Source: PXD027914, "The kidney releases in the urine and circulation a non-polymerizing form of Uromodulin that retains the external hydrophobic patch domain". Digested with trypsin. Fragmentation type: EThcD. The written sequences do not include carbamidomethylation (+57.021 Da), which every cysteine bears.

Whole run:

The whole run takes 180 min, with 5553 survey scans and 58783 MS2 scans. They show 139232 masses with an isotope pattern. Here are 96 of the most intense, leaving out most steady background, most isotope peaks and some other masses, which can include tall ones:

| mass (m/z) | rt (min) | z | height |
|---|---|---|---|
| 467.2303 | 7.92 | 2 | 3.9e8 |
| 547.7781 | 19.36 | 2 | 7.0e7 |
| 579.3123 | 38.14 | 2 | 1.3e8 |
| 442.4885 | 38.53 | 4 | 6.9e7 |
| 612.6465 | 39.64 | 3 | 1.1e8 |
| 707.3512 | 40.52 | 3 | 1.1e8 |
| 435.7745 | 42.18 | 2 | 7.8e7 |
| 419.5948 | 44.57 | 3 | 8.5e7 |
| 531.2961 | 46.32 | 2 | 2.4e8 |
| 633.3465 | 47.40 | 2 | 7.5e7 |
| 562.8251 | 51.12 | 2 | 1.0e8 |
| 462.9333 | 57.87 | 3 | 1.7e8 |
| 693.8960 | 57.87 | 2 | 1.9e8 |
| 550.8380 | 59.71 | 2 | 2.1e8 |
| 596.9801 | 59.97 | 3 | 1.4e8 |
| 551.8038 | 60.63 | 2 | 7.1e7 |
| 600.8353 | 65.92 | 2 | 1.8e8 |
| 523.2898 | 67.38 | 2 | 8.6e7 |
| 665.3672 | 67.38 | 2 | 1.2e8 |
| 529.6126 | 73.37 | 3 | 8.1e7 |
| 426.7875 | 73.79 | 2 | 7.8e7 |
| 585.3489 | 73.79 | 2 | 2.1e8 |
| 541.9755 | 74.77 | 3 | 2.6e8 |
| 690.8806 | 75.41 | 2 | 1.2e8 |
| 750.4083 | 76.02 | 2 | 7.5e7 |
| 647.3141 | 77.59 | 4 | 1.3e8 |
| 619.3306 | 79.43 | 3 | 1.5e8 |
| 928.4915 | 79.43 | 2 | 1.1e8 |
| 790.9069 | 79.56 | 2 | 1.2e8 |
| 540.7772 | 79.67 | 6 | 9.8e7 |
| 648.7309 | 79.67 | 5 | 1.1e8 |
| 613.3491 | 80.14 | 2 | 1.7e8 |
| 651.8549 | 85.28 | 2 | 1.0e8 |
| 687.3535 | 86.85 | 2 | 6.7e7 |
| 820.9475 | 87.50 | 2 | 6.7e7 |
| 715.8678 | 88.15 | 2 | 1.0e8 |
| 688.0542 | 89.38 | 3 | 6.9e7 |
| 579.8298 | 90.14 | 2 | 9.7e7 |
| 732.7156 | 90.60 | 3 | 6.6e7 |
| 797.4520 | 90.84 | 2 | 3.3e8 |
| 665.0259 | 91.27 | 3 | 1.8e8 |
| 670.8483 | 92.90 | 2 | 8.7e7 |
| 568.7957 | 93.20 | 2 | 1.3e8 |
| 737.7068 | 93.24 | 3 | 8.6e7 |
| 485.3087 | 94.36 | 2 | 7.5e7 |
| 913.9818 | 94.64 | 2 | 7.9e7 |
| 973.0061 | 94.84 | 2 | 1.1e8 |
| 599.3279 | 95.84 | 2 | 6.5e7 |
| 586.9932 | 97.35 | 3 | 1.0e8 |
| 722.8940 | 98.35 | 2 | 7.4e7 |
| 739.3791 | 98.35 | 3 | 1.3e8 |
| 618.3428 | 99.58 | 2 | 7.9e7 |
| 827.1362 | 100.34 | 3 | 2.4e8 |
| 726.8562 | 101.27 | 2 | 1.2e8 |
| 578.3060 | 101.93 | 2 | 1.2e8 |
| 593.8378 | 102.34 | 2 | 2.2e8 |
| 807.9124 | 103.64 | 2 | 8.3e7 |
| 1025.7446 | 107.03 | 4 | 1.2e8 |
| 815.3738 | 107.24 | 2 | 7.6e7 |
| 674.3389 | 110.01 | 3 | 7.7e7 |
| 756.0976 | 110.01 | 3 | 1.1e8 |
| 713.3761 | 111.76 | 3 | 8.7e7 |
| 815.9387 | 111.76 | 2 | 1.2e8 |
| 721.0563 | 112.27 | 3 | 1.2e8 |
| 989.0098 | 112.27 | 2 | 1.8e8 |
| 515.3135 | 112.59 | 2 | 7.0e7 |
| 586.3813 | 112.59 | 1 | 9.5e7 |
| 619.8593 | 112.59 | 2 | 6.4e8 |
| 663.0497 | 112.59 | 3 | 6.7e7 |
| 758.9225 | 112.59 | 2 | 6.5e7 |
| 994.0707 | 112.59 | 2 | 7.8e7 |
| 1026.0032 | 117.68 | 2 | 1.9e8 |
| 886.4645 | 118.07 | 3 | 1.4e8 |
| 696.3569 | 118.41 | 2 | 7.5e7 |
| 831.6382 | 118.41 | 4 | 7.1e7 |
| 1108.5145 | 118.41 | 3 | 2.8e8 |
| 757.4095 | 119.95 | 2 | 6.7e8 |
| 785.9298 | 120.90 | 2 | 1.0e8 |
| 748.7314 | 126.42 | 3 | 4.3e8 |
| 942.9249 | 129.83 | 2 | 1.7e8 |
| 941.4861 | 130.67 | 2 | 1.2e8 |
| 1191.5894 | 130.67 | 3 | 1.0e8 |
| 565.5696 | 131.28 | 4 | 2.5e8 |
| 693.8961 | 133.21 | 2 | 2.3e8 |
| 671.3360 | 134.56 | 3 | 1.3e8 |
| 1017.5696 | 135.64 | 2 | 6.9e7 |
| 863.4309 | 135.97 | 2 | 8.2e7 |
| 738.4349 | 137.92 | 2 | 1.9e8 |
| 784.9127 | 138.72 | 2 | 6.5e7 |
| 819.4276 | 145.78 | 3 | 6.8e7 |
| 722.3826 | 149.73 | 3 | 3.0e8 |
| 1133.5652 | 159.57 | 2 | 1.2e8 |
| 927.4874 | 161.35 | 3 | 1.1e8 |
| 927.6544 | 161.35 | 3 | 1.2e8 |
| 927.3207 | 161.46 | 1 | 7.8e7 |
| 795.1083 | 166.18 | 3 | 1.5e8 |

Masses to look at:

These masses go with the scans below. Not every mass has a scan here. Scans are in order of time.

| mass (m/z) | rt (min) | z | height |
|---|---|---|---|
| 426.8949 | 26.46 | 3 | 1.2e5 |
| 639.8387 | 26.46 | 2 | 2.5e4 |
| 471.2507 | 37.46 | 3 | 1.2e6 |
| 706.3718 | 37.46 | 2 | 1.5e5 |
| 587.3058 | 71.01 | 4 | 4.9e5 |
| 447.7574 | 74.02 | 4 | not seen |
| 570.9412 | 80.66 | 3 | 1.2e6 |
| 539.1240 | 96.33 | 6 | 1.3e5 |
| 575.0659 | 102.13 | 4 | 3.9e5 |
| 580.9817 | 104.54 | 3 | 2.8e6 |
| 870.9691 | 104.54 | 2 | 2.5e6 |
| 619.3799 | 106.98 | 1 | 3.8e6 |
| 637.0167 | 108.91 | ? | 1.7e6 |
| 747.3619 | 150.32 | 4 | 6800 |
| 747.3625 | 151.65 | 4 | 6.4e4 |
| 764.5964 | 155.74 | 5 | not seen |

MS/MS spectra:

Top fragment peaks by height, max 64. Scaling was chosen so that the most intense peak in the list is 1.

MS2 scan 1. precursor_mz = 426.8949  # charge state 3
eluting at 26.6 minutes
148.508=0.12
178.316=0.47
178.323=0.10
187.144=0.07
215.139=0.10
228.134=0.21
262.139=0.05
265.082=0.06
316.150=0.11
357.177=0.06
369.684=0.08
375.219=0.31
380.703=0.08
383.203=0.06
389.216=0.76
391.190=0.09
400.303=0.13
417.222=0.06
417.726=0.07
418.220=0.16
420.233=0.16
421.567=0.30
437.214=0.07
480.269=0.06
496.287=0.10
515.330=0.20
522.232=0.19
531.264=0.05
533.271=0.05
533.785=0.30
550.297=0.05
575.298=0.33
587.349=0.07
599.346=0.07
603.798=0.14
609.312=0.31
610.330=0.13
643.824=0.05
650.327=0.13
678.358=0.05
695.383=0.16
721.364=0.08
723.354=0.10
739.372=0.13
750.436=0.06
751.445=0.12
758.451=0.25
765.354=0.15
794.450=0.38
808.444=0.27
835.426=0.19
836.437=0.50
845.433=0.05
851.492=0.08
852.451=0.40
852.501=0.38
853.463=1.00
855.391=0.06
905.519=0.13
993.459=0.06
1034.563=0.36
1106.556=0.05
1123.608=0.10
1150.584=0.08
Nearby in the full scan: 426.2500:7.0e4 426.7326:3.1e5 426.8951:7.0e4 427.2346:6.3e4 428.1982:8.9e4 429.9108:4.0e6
Match: RLLDDKFEDK (prob. 99%)
What each peak is:
y2: 262.139
c3: 400.303
c4: 515.330
z4: 522.232
c9^2: 575.298
z5: 650.327
c6: 758.451
z6: 765.354
c7: 905.519
z8: 993.459
c8: 1034.563
z9: 1106.556
Probably co-isolated: LNELHAVG (2+), giving b2 228.134, b3 357.177, y4 383.203, y5 496.287, b6 678.358, y7 739.372

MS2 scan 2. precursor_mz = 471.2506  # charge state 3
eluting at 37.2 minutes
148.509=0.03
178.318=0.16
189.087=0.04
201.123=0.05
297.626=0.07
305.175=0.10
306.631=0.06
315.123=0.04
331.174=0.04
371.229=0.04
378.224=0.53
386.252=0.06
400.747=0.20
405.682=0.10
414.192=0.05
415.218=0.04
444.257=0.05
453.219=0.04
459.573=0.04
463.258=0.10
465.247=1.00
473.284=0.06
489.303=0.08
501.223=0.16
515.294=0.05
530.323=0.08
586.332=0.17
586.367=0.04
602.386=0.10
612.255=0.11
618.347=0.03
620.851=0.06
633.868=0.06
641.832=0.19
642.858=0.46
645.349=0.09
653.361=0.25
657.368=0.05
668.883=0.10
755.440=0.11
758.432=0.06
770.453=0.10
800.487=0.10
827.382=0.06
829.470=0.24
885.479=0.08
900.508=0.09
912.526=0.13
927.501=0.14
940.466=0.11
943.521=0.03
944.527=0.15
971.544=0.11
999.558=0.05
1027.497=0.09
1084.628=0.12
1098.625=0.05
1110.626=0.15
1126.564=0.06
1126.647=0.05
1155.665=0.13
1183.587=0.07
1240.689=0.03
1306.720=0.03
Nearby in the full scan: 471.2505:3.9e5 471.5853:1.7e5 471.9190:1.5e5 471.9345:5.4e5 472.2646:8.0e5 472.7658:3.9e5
Match: CHVSQPTLSVGVK (prob. 99%)
What each peak is:
int. LS: 201.123
b5-H2O^2: 297.626
b5^2: 306.631
c2: 315.123
z4: 386.252
y8^2: 400.747
b7^2: 405.682
c3: 414.192
b8-H2O^2: 453.219
p-H2O^3: 465.247
z5: 473.284
y5: 489.303
c4: 501.223
z6: 586.367
y6: 602.386
b5: 612.255
z12^2: 618.347
c12^2: 641.832
y8: 800.487
c7: 827.382
z9: 912.526
c8: 940.466
z10: 999.558
c9: 1027.497
z11: 1098.625
c10: 1126.564
c11: 1183.587

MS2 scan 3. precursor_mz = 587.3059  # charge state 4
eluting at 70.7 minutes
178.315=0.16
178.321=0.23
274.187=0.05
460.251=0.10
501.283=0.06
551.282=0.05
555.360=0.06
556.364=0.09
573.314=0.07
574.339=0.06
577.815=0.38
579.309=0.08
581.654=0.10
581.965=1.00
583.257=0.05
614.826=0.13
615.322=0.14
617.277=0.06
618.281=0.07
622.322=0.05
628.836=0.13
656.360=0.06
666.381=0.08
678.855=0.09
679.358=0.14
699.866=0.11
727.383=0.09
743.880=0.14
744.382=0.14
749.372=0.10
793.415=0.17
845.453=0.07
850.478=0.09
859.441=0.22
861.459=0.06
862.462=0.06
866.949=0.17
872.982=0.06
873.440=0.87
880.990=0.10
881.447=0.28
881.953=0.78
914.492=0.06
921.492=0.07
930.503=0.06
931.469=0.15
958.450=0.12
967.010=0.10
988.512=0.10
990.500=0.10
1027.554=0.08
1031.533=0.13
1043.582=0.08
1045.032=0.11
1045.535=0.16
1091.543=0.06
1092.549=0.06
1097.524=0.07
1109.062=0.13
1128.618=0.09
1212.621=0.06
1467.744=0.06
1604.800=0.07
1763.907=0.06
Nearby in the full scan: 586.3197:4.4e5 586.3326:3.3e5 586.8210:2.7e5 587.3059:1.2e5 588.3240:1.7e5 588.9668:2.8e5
Match: GPNEKPPLDYKTEVFELNQK (prob. 99%)
What each peak is:
z5: 615.322
c11^2: 628.836
c12^2: 679.358
y11^2: 699.866
c13^2: 743.880
c13^2+i: 744.382
z12^2: 749.372
c14^2: 793.415
c8: 850.478
z7: 861.459
z7+H: 862.462
c15^2: 866.949
c16^2: 931.469
z16^2: 967.010
y8-H2O: 988.512
z8: 990.500
z17^2: 1031.533
c18^2: 1045.032
c18^2+i: 1045.535
z9: 1091.543
z9+H: 1092.549
c19^2: 1109.062

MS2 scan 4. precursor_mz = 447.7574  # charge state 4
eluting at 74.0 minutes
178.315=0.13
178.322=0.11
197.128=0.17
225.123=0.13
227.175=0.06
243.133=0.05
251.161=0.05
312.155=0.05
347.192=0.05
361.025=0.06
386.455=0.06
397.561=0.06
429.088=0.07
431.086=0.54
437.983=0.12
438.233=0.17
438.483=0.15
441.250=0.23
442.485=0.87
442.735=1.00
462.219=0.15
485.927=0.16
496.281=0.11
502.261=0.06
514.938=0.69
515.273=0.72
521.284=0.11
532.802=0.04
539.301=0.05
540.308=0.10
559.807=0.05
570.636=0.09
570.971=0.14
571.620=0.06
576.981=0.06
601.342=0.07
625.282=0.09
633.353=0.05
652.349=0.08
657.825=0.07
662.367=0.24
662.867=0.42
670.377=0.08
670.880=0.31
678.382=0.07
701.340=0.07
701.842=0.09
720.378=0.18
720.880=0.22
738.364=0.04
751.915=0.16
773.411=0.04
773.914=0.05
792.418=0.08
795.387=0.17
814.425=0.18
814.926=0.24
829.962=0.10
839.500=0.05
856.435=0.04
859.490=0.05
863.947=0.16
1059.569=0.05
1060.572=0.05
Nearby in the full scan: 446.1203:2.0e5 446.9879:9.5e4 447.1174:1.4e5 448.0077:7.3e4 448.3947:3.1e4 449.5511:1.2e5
Match: LIELEPFAEKPAFRK (prob. 45%); or LLELEPFAEKPAFRK (prob. 45%)
Mass alone cannot separate the I and L versions.
What each peak is for the first candidate:
b2: 227.175
y10^3: 397.561
y13^3: 521.284
z9^2: 539.301
y5-NH3: 601.342
z11^2: 652.349
c12^2: 678.382
c13^2: 751.915
z13^2: 773.411
z13^2+i: 773.914
c14^2: 829.962
c7: 859.490
c9: 1059.569
c9+i: 1060.572

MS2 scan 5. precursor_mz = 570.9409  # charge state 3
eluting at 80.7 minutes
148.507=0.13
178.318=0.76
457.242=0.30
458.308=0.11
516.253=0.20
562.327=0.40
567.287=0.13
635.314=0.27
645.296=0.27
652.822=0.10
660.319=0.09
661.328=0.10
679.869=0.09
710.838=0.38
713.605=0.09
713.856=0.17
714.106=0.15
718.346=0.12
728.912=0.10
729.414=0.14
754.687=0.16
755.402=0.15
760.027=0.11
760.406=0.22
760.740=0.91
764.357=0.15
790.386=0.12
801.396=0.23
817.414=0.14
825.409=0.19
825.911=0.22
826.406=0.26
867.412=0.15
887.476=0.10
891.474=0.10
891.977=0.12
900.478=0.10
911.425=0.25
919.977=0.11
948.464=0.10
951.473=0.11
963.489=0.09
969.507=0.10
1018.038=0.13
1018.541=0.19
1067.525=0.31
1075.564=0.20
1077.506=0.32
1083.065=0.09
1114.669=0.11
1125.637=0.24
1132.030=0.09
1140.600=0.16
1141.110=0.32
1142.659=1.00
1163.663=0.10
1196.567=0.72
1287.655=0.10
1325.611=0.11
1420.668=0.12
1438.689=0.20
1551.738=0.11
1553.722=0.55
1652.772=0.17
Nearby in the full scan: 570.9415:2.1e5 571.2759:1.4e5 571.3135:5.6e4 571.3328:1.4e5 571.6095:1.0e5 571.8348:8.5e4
Match: FQDLNEFREEIDR (prob. 99%)
What each peak is:
z4: 516.253
c5: 635.314
z5: 645.296
z10^2: 652.822
y11^2: 718.346
c6: 764.357
z6: 801.396
y6: 817.414
c7: 911.425
z7: 948.464
c8: 1067.525
z8: 1077.506
c9: 1196.567
c10: 1325.611
z11+H: 1420.668
c11: 1438.689
c12: 1553.722

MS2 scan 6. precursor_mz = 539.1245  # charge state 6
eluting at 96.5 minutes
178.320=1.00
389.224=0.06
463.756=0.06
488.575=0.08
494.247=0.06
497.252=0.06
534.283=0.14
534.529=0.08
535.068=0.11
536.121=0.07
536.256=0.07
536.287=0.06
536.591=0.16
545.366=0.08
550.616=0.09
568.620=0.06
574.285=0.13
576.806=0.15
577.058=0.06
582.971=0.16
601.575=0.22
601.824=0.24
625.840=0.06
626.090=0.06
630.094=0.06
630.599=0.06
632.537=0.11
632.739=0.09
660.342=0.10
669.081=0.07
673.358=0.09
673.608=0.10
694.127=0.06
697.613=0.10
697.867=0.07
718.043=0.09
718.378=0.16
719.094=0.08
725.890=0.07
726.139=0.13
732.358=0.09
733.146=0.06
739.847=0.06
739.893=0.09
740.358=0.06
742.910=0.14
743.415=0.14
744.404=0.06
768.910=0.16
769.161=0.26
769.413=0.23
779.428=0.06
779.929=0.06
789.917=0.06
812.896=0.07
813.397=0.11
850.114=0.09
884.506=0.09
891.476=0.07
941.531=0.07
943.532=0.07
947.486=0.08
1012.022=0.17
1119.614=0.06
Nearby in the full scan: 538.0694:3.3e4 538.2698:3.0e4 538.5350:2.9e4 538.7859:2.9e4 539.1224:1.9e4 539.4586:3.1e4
Match: TRNGVDALVDKLQGLGINADGIHGDKPQATR (prob. 40%)
What each peak is:
c3: 389.224
b9^2: 463.756
z14^3: 488.575
z9^2: 497.252
p-H2O^6: 536.121
p-NH3^6: 536.287
y16^3: 550.616
b11-NH3^2: 576.806
z17^3: 582.971
c6: 660.342
b14-NH3^2: 725.890
z14^2: 732.358
c14^2: 742.910
c14^2+i: 743.415
c17^2: 884.506
c18^2: 941.531
c9: 943.532
c22^2: 1119.614

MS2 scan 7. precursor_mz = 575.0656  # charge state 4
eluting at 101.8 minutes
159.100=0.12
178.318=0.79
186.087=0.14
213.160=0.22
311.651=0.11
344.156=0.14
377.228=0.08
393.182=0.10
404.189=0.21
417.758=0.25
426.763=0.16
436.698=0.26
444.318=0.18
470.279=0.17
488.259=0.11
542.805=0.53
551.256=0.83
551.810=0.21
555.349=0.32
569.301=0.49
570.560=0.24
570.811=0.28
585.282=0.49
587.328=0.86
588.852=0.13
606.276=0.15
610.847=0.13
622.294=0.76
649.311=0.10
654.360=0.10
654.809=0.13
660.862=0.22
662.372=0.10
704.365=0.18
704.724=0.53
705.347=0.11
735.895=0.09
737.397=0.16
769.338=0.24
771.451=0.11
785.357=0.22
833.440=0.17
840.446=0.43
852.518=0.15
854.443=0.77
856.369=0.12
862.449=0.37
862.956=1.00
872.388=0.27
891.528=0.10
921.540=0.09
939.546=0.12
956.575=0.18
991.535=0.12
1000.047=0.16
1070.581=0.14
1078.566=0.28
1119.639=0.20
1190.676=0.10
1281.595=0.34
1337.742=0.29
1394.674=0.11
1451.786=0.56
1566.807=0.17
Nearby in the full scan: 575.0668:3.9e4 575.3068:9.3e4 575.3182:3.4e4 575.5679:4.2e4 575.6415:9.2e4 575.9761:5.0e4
Match: ANPKPFVGYSDITALHLAINR (prob. 90%)
What each peak is:
z1: 159.100
b2: 186.087
p-H2O^4: 570.560
p-NH3^4: 570.811
z11^2: 610.847
z12^2: 654.360
y12^2: 662.372
c13^2: 704.365
y19^3: 704.724
z13^2: 735.895
z20^3: 737.397
c7: 771.451
z8: 891.528
c9: 991.535
z18^2: 1000.047
c20^2: 1070.581
c10: 1078.566
Probably co-isolated: VITLQPTVSYAFNDR (3+), giving b2 213.160, y3 404.189, y4 551.256, b5 555.349, y5 622.294, y6 785.357, b8 852.518, y7 872.388, b9 939.546

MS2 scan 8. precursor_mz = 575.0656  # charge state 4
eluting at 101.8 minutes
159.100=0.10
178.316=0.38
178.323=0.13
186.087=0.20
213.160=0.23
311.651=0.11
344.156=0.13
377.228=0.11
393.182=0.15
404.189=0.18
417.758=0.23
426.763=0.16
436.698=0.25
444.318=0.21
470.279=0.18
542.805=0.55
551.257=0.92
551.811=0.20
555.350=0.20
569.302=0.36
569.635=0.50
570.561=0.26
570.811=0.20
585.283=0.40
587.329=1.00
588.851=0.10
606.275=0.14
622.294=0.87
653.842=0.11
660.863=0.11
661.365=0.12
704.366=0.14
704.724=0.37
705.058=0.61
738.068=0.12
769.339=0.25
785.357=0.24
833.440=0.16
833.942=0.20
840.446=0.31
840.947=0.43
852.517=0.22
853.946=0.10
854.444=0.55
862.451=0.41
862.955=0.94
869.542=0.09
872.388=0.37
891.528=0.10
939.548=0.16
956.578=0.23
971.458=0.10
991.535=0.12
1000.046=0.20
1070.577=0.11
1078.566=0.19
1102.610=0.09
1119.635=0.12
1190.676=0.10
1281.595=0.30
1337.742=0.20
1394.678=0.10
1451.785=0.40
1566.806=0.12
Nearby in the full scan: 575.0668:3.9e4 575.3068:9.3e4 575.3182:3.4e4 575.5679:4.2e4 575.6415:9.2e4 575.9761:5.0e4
The same precursor as scan 7 and at about the same time. The peaks in common include that scan's c9, c10, c13^2, c20^2, y19^3, z1, z8 and z18^2.
Match: ANPKPFVGYSDITALHLAINR (prob. 90%)
What each peak is:
z1: 159.100
b2: 186.087
p-H2O^4: 570.561
p-NH3^4: 570.811
c12^2: 653.842
c13^2: 704.366
y19^3: 704.724
y19^3+i: 705.058
z8: 891.528
c9: 991.535
z18^2: 1000.046
c20^2: 1070.577
c10: 1078.566
Probably co-isolated: VITLQPTVSYAFNDR (3+), giving b2 213.160, y3 404.189, y4 551.257, b5 555.350, y5 622.294, y6 785.357, b8 852.517, y7 872.388, b9 939.548, y8 971.458, b10 1102.610

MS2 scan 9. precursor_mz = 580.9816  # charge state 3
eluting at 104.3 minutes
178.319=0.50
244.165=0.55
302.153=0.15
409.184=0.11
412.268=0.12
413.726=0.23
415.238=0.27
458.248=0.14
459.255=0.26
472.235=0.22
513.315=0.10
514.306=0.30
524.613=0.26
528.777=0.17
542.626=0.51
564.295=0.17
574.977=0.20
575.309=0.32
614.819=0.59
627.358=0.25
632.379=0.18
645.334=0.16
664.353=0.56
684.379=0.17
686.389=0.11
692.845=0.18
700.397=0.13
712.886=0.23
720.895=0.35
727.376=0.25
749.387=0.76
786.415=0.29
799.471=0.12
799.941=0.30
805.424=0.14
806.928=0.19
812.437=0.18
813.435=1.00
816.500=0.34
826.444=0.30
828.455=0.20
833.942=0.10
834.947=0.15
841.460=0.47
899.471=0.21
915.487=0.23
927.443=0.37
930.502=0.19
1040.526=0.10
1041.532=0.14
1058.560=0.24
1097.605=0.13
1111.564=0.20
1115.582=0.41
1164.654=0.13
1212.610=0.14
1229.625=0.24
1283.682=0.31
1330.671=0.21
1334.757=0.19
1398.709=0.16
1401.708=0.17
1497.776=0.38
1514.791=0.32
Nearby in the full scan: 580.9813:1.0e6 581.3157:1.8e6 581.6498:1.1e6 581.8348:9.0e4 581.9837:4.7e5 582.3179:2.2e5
Match: QVVDWVVSQGNTALKP (prob. 99%)
What each peak is:
y2: 244.165
z4: 412.268
y9^2: 458.248
c4: 459.255
z5: 513.315
p-H2O^3: 574.977
p-NH3^3: 575.309
z6: 627.358
c5: 645.334
z7: 684.379
y7: 700.397
b6: 727.376
z14^2: 749.387
z8: 812.437
b15^2: 813.435
b7: 826.444
y8: 828.455
z9: 899.471
y9: 915.487
c8: 930.502
b9: 1041.532
c9: 1058.560
z11: 1097.605
c10: 1115.582
c11: 1229.625
z12: 1283.682
c12: 1330.671
z13: 1398.709
c13: 1401.708
b14: 1497.776
c14: 1514.791
Probably co-isolated: GLMLVTALNPHIGYDK (3+), giving b3 302.153, b4 415.238, b5 514.306, b7 686.389, b8 799.471

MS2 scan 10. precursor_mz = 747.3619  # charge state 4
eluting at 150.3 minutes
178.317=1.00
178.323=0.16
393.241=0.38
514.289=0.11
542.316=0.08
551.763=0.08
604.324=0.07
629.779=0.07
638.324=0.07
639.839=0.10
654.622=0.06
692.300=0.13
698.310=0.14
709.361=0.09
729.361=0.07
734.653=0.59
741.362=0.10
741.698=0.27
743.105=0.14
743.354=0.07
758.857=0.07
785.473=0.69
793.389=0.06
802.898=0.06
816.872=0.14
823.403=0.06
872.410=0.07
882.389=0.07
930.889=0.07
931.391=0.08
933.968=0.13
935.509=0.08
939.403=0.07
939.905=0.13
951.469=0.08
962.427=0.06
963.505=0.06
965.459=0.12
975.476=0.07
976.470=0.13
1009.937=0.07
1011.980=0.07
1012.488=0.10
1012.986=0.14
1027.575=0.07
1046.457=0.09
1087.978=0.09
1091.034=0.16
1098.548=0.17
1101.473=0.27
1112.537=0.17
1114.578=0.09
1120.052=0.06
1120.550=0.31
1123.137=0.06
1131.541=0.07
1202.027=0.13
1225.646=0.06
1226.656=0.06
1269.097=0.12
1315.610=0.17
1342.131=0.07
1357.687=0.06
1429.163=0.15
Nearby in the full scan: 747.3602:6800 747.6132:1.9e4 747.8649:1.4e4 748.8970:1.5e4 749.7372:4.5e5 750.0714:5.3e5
Match: WTFQFTHHDLWDMDVGGQPSLIDIK (prob. 90%)
What each peak is:
y7^2: 393.241
y10^2: 514.289
c8^2: 551.763
b18^3: 734.653
p-NH3^4: 743.105
p-NH3^4+i: 743.354
c11^2: 758.857
y7: 785.473
b14^2: 930.889
b14^2+i: 931.391
c14^2: 939.403
c14^2+i: 939.905
y17^2: 951.469
c7: 965.459
z18^2: 1011.980
z18^2+i: 1012.488
z18^2+2i: 1012.986
y10: 1027.575
b18^2: 1101.473
c20^2: 1202.027
z12: 1225.646
z12+H: 1226.656
z23^2: 1342.131
c24^2: 1429.163

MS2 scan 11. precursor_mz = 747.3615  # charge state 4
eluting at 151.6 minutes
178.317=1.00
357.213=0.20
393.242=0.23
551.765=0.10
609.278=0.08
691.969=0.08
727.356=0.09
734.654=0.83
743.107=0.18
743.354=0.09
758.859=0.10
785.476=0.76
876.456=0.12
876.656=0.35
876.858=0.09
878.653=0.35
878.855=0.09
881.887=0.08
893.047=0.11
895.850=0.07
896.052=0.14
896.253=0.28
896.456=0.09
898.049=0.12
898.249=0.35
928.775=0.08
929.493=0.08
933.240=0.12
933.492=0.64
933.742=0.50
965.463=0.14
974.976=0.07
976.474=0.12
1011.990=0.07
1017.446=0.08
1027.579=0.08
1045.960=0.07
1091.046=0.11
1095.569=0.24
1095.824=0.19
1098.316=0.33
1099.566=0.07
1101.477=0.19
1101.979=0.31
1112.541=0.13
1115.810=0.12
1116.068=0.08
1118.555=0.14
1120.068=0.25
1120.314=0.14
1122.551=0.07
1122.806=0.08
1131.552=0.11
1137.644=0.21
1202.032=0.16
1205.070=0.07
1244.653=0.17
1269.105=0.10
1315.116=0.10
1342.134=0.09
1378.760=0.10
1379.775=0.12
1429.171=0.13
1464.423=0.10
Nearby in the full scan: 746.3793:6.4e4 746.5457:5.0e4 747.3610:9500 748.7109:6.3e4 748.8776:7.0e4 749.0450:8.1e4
The same precursor as scan 10. The peaks in common include that scan's c11^2, c20^2, c24^2, y7, y7^2, y10, z18^2 and z23^2.
Match: WTFQFTHHDLWDMDVGGQPSLIDIK (prob. 99%)
What each peak is:
y3-H2O: 357.213
y7^2: 393.242
c8^2: 551.765
c9^2: 609.278
b17^3: 691.969
c5: 727.356
b18^3: 734.654
p-NH3^4: 743.107
p-NH3^4+i: 743.354
c11^2: 758.859
y7: 785.476
c13^2: 881.887
z24^3: 928.775
c7: 965.463
z18^2: 1011.990
c16^2: 1017.446
y10: 1027.579
c17^2: 1045.960
b18^2: 1101.477
b18^2+i: 1101.979
c20^2: 1202.032
c22^2: 1315.116
z23^2: 1342.134
c24^2: 1429.171

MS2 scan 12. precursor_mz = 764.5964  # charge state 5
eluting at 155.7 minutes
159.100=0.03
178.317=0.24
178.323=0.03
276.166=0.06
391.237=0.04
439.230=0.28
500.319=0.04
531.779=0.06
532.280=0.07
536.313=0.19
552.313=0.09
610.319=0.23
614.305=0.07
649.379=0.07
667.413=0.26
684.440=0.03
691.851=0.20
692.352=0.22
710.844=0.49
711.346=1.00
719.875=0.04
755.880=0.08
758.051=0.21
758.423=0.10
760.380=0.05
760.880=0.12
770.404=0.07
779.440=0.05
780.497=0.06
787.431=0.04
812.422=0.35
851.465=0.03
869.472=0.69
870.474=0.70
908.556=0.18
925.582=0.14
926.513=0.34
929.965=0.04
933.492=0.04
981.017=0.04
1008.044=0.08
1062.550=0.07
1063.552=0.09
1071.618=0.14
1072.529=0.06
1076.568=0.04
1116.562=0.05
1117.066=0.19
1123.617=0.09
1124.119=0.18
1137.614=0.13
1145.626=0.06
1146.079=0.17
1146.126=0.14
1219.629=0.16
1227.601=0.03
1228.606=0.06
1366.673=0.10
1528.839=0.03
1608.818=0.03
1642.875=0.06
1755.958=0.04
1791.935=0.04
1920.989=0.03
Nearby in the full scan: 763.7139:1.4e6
Match: not identified
A peptide near this m/z would explain some peaks: LLQQALLQYPDDLNLLYTR (3+), giving y2 276.166, y3 439.230, y4 552.313, b6 667.413, y6 779.440, b7 780.497, b8 908.556, b9 1071.618, y10 1219.629

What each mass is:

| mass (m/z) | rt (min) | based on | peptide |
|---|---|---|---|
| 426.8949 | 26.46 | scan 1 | RLLDDKFEDK |
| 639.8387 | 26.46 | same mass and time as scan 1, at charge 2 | RLLDDKFEDK |
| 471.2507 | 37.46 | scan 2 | CHVSQPTLSVGVK |
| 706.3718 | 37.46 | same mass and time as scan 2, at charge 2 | CHVSQPTLSVGVK |
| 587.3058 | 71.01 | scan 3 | GPNEKPPLDYKTEVFELNQK |
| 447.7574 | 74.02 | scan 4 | LIELEPFAEKPAFRK (I or L uncertain) |
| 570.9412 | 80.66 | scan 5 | FQDLNEFREEIDR |
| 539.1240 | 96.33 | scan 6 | TRNGVDALVDKLQGLGINADGIHGDKPQATR (only a guess) |
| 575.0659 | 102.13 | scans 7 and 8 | ANPKPFVGYSDITALHLAINR |
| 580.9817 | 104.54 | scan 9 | QVVDWVVSQGNTALKP |
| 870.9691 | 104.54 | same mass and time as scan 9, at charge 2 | QVVDWVVSQGNTALKP |
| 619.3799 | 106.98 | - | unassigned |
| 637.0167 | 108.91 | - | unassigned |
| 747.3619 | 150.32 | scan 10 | WTFQFTHHDLWDMDVGGQPSLIDIK |
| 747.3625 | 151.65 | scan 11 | WTFQFTHHDLWDMDVGGQPSLIDIK |
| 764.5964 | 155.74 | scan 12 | unassigned |